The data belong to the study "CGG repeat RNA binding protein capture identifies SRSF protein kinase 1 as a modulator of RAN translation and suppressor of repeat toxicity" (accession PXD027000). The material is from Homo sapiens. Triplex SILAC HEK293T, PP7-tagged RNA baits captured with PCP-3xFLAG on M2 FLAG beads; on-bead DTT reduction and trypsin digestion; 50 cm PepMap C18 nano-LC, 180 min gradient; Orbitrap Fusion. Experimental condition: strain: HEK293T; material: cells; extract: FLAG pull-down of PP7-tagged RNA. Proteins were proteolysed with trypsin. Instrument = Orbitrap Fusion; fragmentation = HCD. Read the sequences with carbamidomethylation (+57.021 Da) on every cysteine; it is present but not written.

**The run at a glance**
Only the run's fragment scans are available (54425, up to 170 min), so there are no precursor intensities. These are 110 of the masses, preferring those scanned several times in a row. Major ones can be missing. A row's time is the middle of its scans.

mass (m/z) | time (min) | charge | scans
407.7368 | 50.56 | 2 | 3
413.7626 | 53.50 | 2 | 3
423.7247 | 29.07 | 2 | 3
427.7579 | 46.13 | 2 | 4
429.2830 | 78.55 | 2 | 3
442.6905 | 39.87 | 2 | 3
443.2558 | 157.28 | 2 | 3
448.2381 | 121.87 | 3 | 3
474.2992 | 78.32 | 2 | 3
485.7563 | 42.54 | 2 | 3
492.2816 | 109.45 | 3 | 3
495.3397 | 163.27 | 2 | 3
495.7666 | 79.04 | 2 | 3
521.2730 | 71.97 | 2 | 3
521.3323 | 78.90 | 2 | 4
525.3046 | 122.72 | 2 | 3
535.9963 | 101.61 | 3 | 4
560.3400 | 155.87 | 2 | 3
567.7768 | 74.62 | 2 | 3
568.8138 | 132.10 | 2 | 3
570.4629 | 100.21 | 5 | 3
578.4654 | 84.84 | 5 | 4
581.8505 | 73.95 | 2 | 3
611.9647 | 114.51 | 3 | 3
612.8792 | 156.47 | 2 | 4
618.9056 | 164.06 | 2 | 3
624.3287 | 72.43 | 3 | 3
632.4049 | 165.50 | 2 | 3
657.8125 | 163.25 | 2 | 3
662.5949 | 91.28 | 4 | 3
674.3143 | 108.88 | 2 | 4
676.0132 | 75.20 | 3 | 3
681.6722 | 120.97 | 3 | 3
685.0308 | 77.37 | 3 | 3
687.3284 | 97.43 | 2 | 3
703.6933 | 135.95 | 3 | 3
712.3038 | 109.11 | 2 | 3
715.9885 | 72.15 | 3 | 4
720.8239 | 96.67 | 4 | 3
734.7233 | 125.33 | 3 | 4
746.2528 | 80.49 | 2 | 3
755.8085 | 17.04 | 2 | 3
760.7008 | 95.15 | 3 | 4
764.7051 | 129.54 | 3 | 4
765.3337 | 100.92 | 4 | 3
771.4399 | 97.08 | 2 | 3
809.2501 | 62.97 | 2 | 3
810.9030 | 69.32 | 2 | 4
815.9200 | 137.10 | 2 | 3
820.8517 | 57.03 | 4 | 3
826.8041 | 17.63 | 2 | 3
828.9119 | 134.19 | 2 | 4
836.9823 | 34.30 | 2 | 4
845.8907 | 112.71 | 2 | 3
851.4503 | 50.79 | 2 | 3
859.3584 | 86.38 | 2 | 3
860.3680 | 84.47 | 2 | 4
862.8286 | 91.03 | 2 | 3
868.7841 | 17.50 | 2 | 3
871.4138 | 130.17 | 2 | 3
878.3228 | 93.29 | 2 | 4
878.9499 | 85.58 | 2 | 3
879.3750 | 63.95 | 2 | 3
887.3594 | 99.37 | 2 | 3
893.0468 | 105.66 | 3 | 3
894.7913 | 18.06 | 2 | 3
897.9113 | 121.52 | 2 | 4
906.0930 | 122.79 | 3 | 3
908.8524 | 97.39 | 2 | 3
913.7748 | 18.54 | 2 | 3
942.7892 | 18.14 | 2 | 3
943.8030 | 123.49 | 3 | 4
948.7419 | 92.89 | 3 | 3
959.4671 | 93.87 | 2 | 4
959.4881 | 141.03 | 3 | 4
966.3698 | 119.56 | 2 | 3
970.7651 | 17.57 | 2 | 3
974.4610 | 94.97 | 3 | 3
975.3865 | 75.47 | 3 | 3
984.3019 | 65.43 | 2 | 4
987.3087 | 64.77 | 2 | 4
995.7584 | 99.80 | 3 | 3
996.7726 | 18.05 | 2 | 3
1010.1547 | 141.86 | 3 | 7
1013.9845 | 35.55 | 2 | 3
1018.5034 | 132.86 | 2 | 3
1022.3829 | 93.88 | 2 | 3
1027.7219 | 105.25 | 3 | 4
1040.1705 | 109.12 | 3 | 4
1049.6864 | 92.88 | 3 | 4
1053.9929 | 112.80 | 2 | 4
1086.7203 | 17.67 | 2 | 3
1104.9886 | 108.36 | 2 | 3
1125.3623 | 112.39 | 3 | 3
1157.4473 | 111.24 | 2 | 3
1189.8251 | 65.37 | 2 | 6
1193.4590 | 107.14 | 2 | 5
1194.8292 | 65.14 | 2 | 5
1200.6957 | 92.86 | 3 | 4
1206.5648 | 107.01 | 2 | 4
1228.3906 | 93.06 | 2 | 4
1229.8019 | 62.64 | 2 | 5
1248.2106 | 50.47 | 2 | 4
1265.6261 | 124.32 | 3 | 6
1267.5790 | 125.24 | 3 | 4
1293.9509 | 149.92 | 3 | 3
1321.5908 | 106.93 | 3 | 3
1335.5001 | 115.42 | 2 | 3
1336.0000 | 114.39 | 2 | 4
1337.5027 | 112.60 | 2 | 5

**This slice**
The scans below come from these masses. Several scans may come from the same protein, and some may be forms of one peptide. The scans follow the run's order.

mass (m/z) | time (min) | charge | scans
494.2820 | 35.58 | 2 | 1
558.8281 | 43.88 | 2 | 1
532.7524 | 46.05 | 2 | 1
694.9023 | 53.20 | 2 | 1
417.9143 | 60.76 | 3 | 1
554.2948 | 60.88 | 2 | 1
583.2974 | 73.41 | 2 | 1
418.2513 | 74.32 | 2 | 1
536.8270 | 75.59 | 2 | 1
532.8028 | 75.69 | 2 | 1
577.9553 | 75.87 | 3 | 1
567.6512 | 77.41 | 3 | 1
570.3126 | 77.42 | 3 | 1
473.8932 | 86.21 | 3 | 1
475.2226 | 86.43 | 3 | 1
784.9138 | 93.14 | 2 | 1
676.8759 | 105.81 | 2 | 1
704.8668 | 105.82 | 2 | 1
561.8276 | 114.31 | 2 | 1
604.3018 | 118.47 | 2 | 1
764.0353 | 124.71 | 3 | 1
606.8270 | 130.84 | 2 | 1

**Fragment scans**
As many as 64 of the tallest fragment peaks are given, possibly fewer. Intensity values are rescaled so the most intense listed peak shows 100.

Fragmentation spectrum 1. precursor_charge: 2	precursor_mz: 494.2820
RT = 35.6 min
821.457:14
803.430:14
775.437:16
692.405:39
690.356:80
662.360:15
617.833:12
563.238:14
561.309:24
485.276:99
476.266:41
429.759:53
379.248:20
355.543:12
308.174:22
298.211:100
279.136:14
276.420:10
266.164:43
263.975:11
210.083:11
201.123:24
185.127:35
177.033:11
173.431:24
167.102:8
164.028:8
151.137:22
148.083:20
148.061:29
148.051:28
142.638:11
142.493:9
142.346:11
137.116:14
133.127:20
Peak assignments: y1 (185.127), y2 (298.211), y5 (692.405), y6(2+) (429.759), b4 (561.309), b5 (690.356), b6 (803.430), a5 (662.360), a6 (775.437), prec-H2O(2+) (485.276)
First choice: ER[Label:13C(6)15N(4)]K[Label:13C(6)15N(2)]EELR[Label:13C(6)15N(4)]
Chance of being right: 99%
Source protein: U1 small nuclear ribonucleoprotein 70 kDa (SNRNP70, P08621) (or a close relative)

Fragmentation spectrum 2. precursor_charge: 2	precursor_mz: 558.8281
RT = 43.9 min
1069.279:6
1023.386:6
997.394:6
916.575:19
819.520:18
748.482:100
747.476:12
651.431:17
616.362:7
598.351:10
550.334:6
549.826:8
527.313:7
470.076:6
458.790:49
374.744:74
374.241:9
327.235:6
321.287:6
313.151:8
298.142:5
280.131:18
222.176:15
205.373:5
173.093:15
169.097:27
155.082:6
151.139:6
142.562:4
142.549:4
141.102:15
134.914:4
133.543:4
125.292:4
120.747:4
Peak assignments: y1 (151.139), y2 (222.176), y6 (651.431), y7 (748.482), y7(2+) (374.744), y8 (819.520), y9 (916.575), y9(2+) (458.790), b3 (298.142), b3-H2O (280.131), a2 (173.093), prec-H2O(2+) (549.826), int. AP-CO (141.102), int. AP (169.097), int. PPK[Label:2H(4)] (327.235), int. PPK[Label:2H(4)]AE (527.313), int. PPK[Label:2H(4)]AEA (598.351)
First choice: EAPAPPK[Label:2H(4)]AEAK[Label:2H(4)]
Chance of being right: 99%
Source protein: Large ribosomal subunit protein uL23 (RPL23A, P62750)

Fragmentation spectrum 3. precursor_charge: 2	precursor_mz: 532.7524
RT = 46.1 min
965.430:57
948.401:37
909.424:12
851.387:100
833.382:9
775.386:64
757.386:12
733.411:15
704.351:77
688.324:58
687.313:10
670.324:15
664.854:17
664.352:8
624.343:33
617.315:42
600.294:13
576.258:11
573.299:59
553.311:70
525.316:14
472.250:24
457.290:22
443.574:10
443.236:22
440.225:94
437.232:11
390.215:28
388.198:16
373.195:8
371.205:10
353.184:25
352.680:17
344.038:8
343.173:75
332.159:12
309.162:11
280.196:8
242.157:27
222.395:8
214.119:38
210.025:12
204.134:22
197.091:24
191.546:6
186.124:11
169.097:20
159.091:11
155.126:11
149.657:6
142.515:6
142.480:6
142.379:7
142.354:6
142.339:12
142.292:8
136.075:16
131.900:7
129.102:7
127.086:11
Peak assignments: y1 (155.126), y2 (242.157), y3 (371.205), y4 (472.250), y5 (573.299), y6 (688.324), y7 (851.387), y8 (965.430), b2 (214.119), y7-H2O (833.382), y8-NH3 (948.401), b2-NH3 (197.091), a2 (186.124), Imm-Y (136.075)
First choice: VNYDTTESK[Label:13C(6)15N(2)]
Chance of being right: 99%
Source protein: U1 small nuclear ribonucleoprotein 70 kDa (SNRNP70, P08621)

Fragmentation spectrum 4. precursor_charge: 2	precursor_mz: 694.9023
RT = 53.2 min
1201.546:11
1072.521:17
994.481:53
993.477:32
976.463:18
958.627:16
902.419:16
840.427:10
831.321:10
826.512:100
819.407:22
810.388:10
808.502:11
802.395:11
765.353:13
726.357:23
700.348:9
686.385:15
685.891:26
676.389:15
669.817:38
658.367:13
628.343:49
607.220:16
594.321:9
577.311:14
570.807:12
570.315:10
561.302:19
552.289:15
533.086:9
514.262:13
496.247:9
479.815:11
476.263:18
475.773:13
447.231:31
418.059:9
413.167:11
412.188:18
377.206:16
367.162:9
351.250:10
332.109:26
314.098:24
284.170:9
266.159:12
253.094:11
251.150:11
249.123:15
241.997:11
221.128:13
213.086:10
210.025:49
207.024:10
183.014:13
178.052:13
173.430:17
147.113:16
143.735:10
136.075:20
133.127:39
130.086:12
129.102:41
Peak assignments: y3 (351.250), y8 (826.512), y9 (958.627), y9(2+) (479.815), b3 (332.109), y1-H2O (133.127), y8-H2O (808.502), b3-H2O (314.098), b4-H2O (413.167), b7-NH3 (700.348), b11-H2O(2+) (561.302), prec-H2O(2+) (685.891), prec-NH3(2+) (686.385), int. PGAHL (476.263), int. PGAHLT (577.311)
First choice: EDSVK[Label:2H(4)]PGAHLTVK[Label:2H(4)]
Chance of being right: 65%
Other contenders: anything else, probability 35%
Source protein: Heterogeneous nuclear ribonucleoprotein A3 (HNRNPA3, P51991), if the peptide is right

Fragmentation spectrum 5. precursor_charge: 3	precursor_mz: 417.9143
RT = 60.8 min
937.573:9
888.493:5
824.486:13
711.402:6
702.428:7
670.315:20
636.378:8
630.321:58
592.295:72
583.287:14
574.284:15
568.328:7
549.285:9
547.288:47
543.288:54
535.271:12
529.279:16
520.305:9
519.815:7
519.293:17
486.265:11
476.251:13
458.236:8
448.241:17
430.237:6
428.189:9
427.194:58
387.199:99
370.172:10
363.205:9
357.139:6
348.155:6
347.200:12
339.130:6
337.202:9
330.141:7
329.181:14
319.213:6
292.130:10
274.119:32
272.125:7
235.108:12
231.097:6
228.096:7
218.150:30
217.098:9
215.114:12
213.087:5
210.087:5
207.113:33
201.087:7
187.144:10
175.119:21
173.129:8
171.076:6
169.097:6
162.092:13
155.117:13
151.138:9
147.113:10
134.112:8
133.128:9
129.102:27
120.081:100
Peak assignments: y1 (151.138), y3 (337.202), y5 (549.285), y6 (711.402), y7 (824.486), y8 (937.573), y9(2+) (519.815), y1-H2O (133.128), y1-NH3 (134.112), y6-H2O(2+) (347.200), y10-NH3(2+) (568.328)
First choice: VNTLIR[Label:13C(6)]PDGEK[Label:2H(4)]
Chance of being right: 90%
Source protein: Large ribosomal subunit protein uL23 (RPL23A, P62750)

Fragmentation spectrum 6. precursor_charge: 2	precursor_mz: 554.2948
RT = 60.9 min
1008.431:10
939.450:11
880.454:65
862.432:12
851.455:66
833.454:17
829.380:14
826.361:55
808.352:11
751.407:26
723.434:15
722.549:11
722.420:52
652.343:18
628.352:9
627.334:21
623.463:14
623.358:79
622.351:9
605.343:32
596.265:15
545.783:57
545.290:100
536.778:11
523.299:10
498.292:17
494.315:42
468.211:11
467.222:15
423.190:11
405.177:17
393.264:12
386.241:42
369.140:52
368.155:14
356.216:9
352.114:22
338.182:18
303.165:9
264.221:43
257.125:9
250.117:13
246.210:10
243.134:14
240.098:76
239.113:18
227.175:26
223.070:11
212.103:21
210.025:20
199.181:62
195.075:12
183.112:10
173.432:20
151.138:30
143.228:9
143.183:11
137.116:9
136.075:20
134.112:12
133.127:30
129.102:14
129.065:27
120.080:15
Peak assignments: y1 (151.138), y2 (264.221), y3 (393.264), y4 (494.315), y5 (623.358), y6 (722.420), y7 (851.455), b2 (257.125), y1-H2O (133.127), y1-NH3 (134.112), y2-H2O (246.210), y5-H2O (605.343), y7-H2O (833.454), b2-H2O (239.113), b2-NH3 (240.098), b3-H2O (368.155), b3-NH3 (369.140), b4-H2O (467.222), b4-NH3 (468.211), b5-H2O (596.265), b7-H2O (826.361), b8-H2O (939.450), prec-H2O(2+) (545.290), prec-NH3(2+) (545.783), int. EL (243.134)
First choice: QQEVETELK[Label:2H(4)]
Chance of being right: 99%
Source protein: U1 small nuclear ribonucleoprotein 70 kDa (SNRNP70, P08621)

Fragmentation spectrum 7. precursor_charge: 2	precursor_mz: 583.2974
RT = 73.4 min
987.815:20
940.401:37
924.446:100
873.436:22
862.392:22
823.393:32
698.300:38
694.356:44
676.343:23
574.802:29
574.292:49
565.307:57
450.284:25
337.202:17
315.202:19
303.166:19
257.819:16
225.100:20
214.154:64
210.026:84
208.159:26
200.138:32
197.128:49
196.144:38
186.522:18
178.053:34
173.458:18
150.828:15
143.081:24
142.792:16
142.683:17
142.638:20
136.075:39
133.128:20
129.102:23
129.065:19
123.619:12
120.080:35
Peak assignments: y2 (208.159), y3 (337.202), y4 (450.284), y5 (565.307), y6 (694.356), y7 (823.393), y8 (924.446), y1-H2O (133.128), y6-H2O (676.343), b6-H2O (698.300), a2 (214.154), a3 (315.202), prec-H2O(2+) (574.292)
First choice: QITEEDLEGK[Label:2H(4)]
Chance of being right: 99%
Source protein: U4/U6.U5 small nuclear ribonucleoprotein 27 kDa protein (SNRNP27, Q8WVK2)

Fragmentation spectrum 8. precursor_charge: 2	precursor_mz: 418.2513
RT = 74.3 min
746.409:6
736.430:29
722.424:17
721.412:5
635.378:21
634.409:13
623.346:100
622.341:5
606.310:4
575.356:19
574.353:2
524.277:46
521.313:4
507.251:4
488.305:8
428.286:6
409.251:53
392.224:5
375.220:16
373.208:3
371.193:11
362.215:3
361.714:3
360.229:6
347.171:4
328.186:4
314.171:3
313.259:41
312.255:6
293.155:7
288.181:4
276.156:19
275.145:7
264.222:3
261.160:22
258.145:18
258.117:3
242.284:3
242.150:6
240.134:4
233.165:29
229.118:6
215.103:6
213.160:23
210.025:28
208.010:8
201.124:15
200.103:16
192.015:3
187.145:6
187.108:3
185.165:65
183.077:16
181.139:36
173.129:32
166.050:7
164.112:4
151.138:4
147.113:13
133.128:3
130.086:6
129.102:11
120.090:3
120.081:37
Peak assignments: y1 (181.139), y3 (409.251), y4 (524.277), y5 (623.346), y6 (736.430), b2 (213.160), y1-NH3 (164.112), y2-NH3 (293.155), y3-NH3 (392.224), y4-NH3 (507.251), a2 (185.165), int. VD-CO (187.108), int. VE-CO (201.124), int. VD (215.103), int. VE (229.118), int. VDV (314.171), int. LVD (328.186)
First choice: VLVDVER[Label:13C(6)]
Chance of being right: 99%
Source protein: U1 small nuclear ribonucleoprotein 70 kDa (SNRNP70, P08621)

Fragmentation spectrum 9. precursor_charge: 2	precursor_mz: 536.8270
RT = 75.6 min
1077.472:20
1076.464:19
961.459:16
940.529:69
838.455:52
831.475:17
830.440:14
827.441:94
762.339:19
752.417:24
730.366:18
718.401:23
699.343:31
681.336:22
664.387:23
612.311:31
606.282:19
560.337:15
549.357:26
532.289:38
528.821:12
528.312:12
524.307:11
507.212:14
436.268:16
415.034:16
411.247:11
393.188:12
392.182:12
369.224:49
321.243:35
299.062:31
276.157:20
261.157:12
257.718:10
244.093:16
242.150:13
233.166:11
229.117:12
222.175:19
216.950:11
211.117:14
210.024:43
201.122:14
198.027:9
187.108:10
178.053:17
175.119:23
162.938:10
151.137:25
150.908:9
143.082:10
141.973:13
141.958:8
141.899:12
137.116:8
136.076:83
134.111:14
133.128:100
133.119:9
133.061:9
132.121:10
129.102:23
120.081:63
Peak assignments: y1 (151.137), y2 (222.175), y3 (321.243), y4 (436.268), y5 (549.357), y6 (664.387), y7 (827.441), y8 (940.529), b4 (524.307), b6 (752.417), y1-H2O (133.128), y1-NH3 (134.111), prec-NH3(2+) (528.312), int. LYD (392.182), int. YDID (507.212), Imm-Y (136.076)
First choice: K[Label:2H(4)]LYDIDVAK[Label:2H(4)]
Chance of being right: 99%
Source protein: Large ribosomal subunit protein uL23 (RPL23A, P62750)

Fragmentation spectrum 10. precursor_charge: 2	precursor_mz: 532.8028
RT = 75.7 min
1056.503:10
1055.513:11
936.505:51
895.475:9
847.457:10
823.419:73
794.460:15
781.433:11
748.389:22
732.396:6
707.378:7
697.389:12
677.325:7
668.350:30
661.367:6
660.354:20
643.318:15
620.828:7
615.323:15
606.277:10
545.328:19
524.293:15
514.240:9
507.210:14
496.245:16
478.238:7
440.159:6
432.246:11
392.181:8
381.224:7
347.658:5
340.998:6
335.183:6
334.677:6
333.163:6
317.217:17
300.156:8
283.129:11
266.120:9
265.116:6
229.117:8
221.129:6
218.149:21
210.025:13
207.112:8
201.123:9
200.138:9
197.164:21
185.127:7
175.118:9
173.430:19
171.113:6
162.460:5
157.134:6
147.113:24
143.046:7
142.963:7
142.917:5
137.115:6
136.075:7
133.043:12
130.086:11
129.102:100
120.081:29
Peak assignments: y1 (147.113), y2 (218.149), y3 (317.217), y4 (432.246), y5 (545.328), y6 (660.354), y7 (823.419), y8 (936.505), b6 (748.389), b7 (847.457), y1-H2O (129.102), y1-NH3 (130.086), y2-H2O (200.138), y2-NH3 (201.123), prec-NH3(2+) (524.293), int. LYD (392.181), int. YDID (507.210), Imm-Y (136.075)
First choice: KLYDIDVAK
Chance of being right: 99%
Source protein: Large ribosomal subunit protein uL23 (RPL23A, P62750)

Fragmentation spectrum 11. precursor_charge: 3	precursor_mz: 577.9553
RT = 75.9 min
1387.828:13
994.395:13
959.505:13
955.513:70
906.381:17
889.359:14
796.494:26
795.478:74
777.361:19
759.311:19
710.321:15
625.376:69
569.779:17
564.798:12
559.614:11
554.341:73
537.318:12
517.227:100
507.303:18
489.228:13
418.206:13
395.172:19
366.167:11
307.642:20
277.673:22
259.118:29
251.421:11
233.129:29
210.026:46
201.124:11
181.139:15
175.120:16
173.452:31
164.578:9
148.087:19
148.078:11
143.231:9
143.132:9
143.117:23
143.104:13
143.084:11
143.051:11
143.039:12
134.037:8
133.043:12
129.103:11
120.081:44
Peak assignments: y1 (181.139), y4 (554.341), y4(2+) (277.673), y5 (625.376), y7 (795.478), y8 (955.513), b4 (517.227), b4(2+) (259.118), b5(2+) (307.642), b8 (994.395), y4-NH3 (537.318), a4 (489.228), Imm-C(cam) (133.043)
First choice: HHNQPYCGIAPYIR[Label:13C(6)]
Chance of being right: 99%
Source protein: U1 small nuclear ribonucleoprotein 70 kDa (SNRNP70, P08621)

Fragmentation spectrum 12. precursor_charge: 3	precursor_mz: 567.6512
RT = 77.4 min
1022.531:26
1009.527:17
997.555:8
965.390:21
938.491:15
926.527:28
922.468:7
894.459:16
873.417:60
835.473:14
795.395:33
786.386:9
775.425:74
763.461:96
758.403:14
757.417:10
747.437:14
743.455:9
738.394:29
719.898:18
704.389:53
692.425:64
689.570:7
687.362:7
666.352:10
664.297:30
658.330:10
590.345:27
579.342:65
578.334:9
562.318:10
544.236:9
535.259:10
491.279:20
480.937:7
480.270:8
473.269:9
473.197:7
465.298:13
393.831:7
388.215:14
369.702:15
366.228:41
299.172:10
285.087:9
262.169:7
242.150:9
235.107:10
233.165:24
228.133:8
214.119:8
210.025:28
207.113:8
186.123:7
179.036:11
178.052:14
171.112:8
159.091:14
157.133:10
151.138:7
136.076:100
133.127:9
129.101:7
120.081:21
Peak assignments: y1 (151.138), y3 (366.228), y4 (465.298), y5 (579.342), y6 (692.425), y7 (763.461), y8 (926.527), y9 (997.555), b5 (491.279), b6 (590.345), b7 (704.389), b8 (775.425), b8(2+) (388.215), b9 (938.491), b10 (1009.527), y1-H2O (133.127), y2-NH3 (262.169), y5-NH3 (562.318), b5-H2O (473.269), b7-NH3 (687.362), b8-H2O (757.417), b8-NH3 (758.403), int. VN-CO (186.123), int. AY-CO (207.113), int. VN (214.119), int. IN (228.133), int. AY (235.107), int. AIN (299.172), Imm-Y (136.076)
First choice: K[Label:2H(4)]VDGSVNAYAINVSQK[Label:2H(4)]
Chance of being right: 99%
Source protein: U4/U6.U5 small nuclear ribonucleoprotein 27 kDa protein (SNRNP27, Q8WVK2)

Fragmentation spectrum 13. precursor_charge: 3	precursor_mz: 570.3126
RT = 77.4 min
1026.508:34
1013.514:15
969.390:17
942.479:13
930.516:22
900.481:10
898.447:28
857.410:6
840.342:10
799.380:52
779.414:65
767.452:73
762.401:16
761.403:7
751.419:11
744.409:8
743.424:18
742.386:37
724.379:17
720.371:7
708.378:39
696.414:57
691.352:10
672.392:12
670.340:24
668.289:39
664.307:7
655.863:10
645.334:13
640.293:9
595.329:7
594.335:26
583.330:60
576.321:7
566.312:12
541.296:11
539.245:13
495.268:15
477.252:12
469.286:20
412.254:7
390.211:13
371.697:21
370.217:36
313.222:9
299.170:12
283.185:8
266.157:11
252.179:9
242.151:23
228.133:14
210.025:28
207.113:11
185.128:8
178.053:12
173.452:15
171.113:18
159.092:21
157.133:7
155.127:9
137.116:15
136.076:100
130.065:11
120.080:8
Peak assignments: y1 (155.127), y2 (283.185), y3 (370.217), y4 (469.286), y5 (583.330), y6 (696.414), y7 (767.452), y8 (930.516), b5 (495.268), b6 (594.335), b7 (708.378), b8 (779.414), b8(2+) (390.211), b9 (942.479), b10 (1013.514), y1-H2O (137.116), y2-NH3 (266.157), b5-H2O (477.252), b6-H2O (576.321), b7-NH3 (691.352), b8-H2O (761.403), a8 (751.419), int. AI-CO (157.133), int. AI (185.128), int. IN (228.133), int. AIN (299.170), Imm-Y (136.076)
First choice: K[Label:13C(6)15N(2)]VDGSVNAYAINVSQK[Label:13C(6)15N(2)]
Chance of being right: 99%
Source protein: U4/U6.U5 small nuclear ribonucleoprotein 27 kDa protein (SNRNP27, Q8WVK2)

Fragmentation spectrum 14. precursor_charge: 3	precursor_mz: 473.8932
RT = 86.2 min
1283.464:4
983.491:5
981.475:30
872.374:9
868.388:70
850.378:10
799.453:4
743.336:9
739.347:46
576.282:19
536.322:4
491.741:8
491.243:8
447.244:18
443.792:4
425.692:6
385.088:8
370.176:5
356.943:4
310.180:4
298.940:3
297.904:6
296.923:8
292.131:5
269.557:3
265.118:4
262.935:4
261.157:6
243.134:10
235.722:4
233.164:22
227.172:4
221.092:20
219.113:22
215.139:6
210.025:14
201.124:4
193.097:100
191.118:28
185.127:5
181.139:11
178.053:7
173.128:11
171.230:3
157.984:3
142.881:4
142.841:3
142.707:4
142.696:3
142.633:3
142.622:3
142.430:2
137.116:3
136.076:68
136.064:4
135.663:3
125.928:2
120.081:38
Peak assignments: y1 (181.139), y2 (310.180), y3 (447.244), y4 (576.282), y5 (739.347), y5(2+) (370.176), y6 (868.388), y7 (981.475), y7(2+) (491.243), b2 (221.092), b3 (292.131), y6-H2O (850.378), y6-H2O(2+) (425.692), a2 (193.097), int. AF-CO (191.118), int. IE-CO (215.139), int. AF (219.113), int. FI-CO (233.164), int. IE (243.134), int. FI (261.157), Imm-F (120.081), Imm-Y (136.076), y7(2+) isotope (491.741)
First choice: GYAFIEYEHER[Label:13C(6)]
Chance of being right: 99%
Source protein: U1 small nuclear ribonucleoprotein 70 kDa (SNRNP70, P08621)

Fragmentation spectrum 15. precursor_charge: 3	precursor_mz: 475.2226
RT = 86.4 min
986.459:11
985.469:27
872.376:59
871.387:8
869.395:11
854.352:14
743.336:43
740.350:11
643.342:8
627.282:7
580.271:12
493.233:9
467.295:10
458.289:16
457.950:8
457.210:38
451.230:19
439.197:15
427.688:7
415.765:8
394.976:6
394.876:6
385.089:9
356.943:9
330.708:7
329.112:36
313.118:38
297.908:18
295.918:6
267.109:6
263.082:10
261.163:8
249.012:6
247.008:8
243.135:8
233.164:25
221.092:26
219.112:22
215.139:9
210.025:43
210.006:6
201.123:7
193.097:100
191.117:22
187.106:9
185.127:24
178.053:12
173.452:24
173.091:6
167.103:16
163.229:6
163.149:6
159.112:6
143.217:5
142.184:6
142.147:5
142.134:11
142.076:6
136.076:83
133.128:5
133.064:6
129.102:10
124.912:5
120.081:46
Compared with scan 14, the neutral mass is about 3.99 Da heavier. The peaks in common include scan 14's b2. Moved by the same mass: scan 14's y1 to 185.127, y3 to 451.230, y4 to 580.271, y5 to 743.336, y6 to 872.376.
Peak assignments: y1 (185.127), y3 (451.230), y4 (580.271), y5 (743.336), y6 (872.376), y7 (985.469), y7(2+) (493.233), b2 (221.092), b4 (439.197), y6-H2O(2+) (427.688), a2 (193.097), int. AF-CO (191.117), int. IE-CO (215.139), int. AF (219.112), int. IE (243.135), int. EH (267.109), Imm-F (120.081), Imm-Y (136.076)
First choice: GYAFIEYEHER[Label:13C(6)15N(4)]
Chance of being right: 99%
Source protein: U1 small nuclear ribonucleoprotein 70 kDa (SNRNP70, P08621)

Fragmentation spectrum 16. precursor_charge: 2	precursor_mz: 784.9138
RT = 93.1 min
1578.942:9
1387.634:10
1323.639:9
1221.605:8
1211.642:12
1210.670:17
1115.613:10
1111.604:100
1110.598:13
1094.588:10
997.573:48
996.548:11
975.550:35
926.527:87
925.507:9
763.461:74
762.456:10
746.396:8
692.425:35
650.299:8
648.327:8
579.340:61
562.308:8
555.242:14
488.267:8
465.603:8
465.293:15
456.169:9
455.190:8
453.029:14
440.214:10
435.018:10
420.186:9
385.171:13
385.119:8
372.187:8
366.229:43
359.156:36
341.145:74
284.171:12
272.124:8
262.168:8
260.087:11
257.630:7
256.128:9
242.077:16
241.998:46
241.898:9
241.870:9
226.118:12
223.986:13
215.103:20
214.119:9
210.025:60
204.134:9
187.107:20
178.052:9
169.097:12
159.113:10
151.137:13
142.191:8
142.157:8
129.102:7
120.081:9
Compared with scan 12, this peptide measures about 132.12 Da lighter. The peaks in common include scan 12's y1, y3, y4, y5, y6, y7 and y8. Shifted by that mass: that scan's b5 to 359.156 (b4 here).
Peak assignments: y1 (151.137), y3 (366.229), y4 (465.293), y5 (579.340), y6 (692.425), y7 (763.461), y8 (926.527), y10 (1111.604), y11 (1210.670), b2 (215.103), b3 (272.124), b4 (359.156), y2-NH3 (262.168), y5-NH3 (562.308), y10-NH3 (1094.588), b4-H2O (341.145), b5-H2O (440.214), b6-NH3 (555.242), a2 (187.107), int. VN (214.119), int. DGS-H2O (242.077), int. DGS (260.087), int. SVNA (372.187), int. NAYA (420.186)
First choice: VDGSVNAYAINVSQK[Label:2H(4)]
Chance of being right: 99%
Source protein: U4/U6.U5 small nuclear ribonucleoprotein 27 kDa protein (SNRNP27, Q8WVK2)

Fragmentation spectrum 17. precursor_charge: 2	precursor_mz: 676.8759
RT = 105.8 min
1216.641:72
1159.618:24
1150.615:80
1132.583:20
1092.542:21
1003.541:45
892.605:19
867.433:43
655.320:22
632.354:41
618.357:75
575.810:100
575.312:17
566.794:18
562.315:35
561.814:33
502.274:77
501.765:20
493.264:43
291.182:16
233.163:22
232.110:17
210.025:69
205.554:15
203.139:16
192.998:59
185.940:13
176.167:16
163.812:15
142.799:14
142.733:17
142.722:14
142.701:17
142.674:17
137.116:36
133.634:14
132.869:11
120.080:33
Peak assignments: y2 (203.139), y10 (1159.618), y11 (1216.641), b9 (1003.541), b9(2+) (502.274), b10 (1150.615), b10(2+) (575.810), b11(2+) (632.354), b9-H2O(2+) (493.264), b10-H2O (1132.583), b10-H2O(2+) (566.794), Imm-F (120.080)
First choice: K[Label:13C(6)15N(2)]GGFNR[Label:13C(6)15N(4)]PLDFIA
Chance of being right: 85%
Other contenders: anything else, probability 15%
Source protein: U4/U6.U5 small nuclear ribonucleoprotein 27 kDa protein (SNRNP27, Q8WVK2)

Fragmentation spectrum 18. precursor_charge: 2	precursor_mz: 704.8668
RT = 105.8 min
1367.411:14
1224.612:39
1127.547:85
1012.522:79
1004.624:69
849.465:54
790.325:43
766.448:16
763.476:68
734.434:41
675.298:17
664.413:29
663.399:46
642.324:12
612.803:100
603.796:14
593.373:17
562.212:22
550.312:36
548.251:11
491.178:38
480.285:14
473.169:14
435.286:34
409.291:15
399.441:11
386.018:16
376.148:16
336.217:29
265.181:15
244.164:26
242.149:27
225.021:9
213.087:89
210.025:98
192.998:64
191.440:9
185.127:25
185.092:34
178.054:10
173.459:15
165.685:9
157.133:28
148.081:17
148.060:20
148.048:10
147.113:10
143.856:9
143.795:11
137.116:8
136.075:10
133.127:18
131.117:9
Peak assignments: y2 (265.181), y3 (336.217), y4 (435.286), y5 (550.312), y6 (663.399), y7 (734.434), y8 (849.465), y9 (1012.522), y10 (1127.547), y11 (1224.612), y11(2+) (612.803), b2 (185.127), b6 (675.298), y1-H2O (133.127), y11-H2O(2+) (603.796), a2 (157.133), int. PD-CO (185.092), int. PD (213.087), int. PDY (376.148), int. PDYD (491.178), int. PDYDA (562.212), Imm-Y (136.075)
First choice: LAPDYDALDVANK[Label:2H(4)]
Chance of being right: 99%
Source protein: Large ribosomal subunit protein uL23 (RPL23A, P62750)

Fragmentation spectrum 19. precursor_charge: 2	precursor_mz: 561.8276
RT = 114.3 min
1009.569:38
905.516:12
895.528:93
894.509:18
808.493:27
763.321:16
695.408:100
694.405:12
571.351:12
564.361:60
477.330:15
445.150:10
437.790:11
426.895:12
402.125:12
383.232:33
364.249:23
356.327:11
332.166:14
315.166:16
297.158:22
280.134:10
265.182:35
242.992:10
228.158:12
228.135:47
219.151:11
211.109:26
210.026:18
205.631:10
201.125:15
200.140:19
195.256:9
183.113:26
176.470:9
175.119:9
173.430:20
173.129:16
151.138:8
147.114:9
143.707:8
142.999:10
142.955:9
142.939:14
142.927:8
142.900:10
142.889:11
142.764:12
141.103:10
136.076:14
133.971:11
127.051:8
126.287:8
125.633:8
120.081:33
Peak assignments: y1 (151.138), y2 (265.182), y3 (364.249), y4 (477.330), y5 (564.361), y6 (695.408), y7 (808.493), y8 (895.528), y9 (1009.569), b2 (228.135), b3 (315.166), b2-NH3 (211.109), b3-H2O (297.158), a2 (200.140), int. SL-CO (173.129), int. SL-H2O (183.113), int. SL (201.125), int. SLM (332.166)
First choice: LNSLMSLVNK[Label:2H(4)]
Chance of being right: 99%
Source protein: 26S proteasome non-ATPase regulatory subunit 12 (PSMD12, O00232)

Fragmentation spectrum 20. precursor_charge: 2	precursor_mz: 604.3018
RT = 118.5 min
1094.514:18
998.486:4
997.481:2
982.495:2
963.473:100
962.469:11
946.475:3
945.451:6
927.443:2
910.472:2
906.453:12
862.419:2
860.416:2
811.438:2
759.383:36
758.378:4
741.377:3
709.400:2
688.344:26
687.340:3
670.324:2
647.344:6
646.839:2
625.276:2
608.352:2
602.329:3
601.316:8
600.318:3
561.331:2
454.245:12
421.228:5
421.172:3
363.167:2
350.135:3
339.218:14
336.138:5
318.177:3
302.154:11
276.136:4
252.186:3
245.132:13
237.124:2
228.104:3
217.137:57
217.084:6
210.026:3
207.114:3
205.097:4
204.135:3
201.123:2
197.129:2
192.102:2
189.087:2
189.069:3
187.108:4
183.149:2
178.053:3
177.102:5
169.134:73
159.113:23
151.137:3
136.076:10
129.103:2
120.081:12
Peak assignments: y1 (151.137), y2 (252.186), y3 (339.218), y4 (454.245), y5 (601.316), y6 (688.344), y7 (759.383), y8 (906.453), y9 (963.473), y10 (1094.514), b2 (245.132), b3 (302.154), y7-H2O (741.377), a2 (217.137), int. GF-CO (177.102), int. MG (189.069), int. ST (189.087), int. GF (205.097), int. GFA (276.136), int. MGF (336.138), int. SFD (350.135), int. GFAS (363.167), int. ASFD (421.172), Imm-F (120.081)
First choice: LMGFASFDSTK[Label:2H(4)]
Chance of being right: 99%
Source protein: U4/U6.U5 small nuclear ribonucleoprotein 27 kDa protein (SNRNP27, Q8WVK2)

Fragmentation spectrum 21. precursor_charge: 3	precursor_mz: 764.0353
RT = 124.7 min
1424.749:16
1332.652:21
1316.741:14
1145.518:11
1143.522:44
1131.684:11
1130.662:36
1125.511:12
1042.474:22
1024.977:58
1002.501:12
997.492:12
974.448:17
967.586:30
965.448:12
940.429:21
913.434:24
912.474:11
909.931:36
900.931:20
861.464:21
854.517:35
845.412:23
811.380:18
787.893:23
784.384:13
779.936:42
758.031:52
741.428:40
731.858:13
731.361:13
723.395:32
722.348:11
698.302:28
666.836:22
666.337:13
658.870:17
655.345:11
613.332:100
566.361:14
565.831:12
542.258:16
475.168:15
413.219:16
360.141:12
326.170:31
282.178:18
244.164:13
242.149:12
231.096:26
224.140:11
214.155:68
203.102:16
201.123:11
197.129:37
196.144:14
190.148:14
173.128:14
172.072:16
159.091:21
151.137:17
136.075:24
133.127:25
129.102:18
Peak assignments: y1 (151.137), y2 (282.178), y3 (413.219), y4 (542.258), y5 (655.345), y6 (784.384), y7 (913.434), y8 (1042.474), y9 (1143.522), y11 (1332.652), y11(2+) (666.836), y12(2+) (731.361), y13(2+) (787.893), y14(2+) (845.412), y15(2+) (909.931), y16(2+) (974.448), y17(2+) (1024.977), b2 (242.149), y1-H2O (133.127), y9-H2O (1125.511), y12-H2O(2+) (722.348), y15-H2O(2+) (900.931), y16-H2O(2+) (965.448), b2-H2O (224.140), b3-NH3 (326.170), b6-H2O (698.302), b7-H2O (811.380), b8-H2O (940.429), a2 (214.155), prec-H2O(3+) (758.031), int. GK[Label:2H(4)] (190.148), int. TE-CO (203.102), int. TE (231.096), int. TEE (360.141), int. TEED (475.168), y12(2+) isotope (731.858)
First choice: QITEEDLEGK[Label:2H(4)]TEEEIEMMK[Label:2H(4)]
Chance of being right: 99%
Source protein: U4/U6.U5 small nuclear ribonucleoprotein 27 kDa protein (SNRNP27, Q8WVK2)

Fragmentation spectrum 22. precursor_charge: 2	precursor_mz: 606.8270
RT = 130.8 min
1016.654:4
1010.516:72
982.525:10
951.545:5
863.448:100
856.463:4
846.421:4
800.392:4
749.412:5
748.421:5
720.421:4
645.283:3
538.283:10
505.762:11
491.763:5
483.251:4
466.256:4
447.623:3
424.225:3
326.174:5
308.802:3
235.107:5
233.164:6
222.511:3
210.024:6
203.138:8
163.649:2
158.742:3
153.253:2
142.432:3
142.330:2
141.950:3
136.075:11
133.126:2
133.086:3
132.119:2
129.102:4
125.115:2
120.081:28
Against scan 17, this peptide measures about 140.10 Da lighter. Shared peaks include that scan's y2. Shifted by that mass, divided by the ion's charge: that scan's b9 to 863.448 (b8 here), b10 to 1010.516 (b9 here), b10(2+) to 505.762 (b9(2+) here).
Peak assignments: y2 (203.138), y8 (951.545), b5 (538.283), b7 (748.421), b8 (863.448), b9 (1010.516), b9(2+) (505.762), b8-NH3 (846.421), a7 (720.421), a9 (982.525), int. PLD (326.174), Imm-F (120.081)
First choice: GGFNR[Label:13C(6)]PLDFIA
Chance of being right: 99%
Source protein: U4/U6.U5 small nuclear ribonucleoprotein 27 kDa protein (SNRNP27, Q8WVK2)

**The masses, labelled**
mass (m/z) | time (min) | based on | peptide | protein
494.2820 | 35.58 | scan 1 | ER[Label:13C(6)15N(4)]K[Label:13C(6)15N(2)]EELR[Label:13C(6)15N(4)] | SNRNP70 (or a close relative)
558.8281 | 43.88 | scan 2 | EAPAPPK[Label:2H(4)]AEAK[Label:2H(4)] | RPL23A
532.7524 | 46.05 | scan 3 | VNYDTTESK[Label:13C(6)15N(2)] | SNRNP70
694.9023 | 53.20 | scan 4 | EDSVK[Label:2H(4)]PGAHLTVK[Label:2H(4)] (uncertain) | HNRNPA3, if the peptide is right
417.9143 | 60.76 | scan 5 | VNTLIR[Label:13C(6)]PDGEK[Label:2H(4)] | RPL23A
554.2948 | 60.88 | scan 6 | QQEVETELK[Label:2H(4)] | SNRNP70
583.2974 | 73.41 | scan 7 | QITEEDLEGK[Label:2H(4)] | SNRNP27
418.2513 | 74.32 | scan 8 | VLVDVER[Label:13C(6)] | SNRNP70
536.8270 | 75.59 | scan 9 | K[Label:2H(4)]LYDIDVAK[Label:2H(4)] | RPL23A
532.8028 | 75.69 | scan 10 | KLYDIDVAK | RPL23A
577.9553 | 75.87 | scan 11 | HHNQPYCGIAPYIR[Label:13C(6)] | SNRNP70
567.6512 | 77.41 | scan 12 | K[Label:2H(4)]VDGSVNAYAINVSQK[Label:2H(4)] | SNRNP27
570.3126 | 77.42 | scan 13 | K[Label:13C(6)15N(2)]VDGSVNAYAINVSQK[Label:13C(6)15N(2)] | SNRNP27
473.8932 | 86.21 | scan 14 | GYAFIEYEHER[Label:13C(6)] | SNRNP70
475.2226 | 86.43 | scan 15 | GYAFIEYEHER[Label:13C(6)15N(4)] | SNRNP70
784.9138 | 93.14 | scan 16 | VDGSVNAYAINVSQK[Label:2H(4)] | SNRNP27
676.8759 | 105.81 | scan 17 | K[Label:13C(6)15N(2)]GGFNR[Label:13C(6)15N(4)]PLDFIA | SNRNP27
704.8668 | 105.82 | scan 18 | LAPDYDALDVANK[Label:2H(4)] | RPL23A
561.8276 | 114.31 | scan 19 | LNSLMSLVNK[Label:2H(4)] | PSMD12
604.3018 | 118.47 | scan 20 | LMGFASFDSTK[Label:2H(4)] | SNRNP27
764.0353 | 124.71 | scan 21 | QITEEDLEGK[Label:2H(4)]TEEEIEMMK[Label:2H(4)] | SNRNP27
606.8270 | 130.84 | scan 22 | GGFNR[Label:13C(6)]PLDFIA | SNRNP27

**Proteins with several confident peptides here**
- Scans 1, 3, 6, 8, 11, 14 and 15: 6 peptides of U1 small nuclear ribonucleoprotein 70 kDa (SNRNP70, P08621). These scans cover residues 33-46, 79-87, 110-118, 145-155, 174-180 and 304-310 of its 437 residues. 1 of the peptides could also come from a close relative.
- Scans 2, 5, 9, 10 and 18: 4 peptides of Large ribosomal subunit protein uL23 (RPL23A, P62750). These scans cover residues 8-18, 115-134 and 140-152 of its 156 residues.
- Scans 7, 12, 13, 16, 17, 20, 21 and 22: 7 peptides of U4/U6.U5 small nuclear ribonucleoprotein 27 kDa protein (SNRNP27, Q8WVK2). These scans cover residues 87-116, 119-134 and 144-155 of its 155 residues.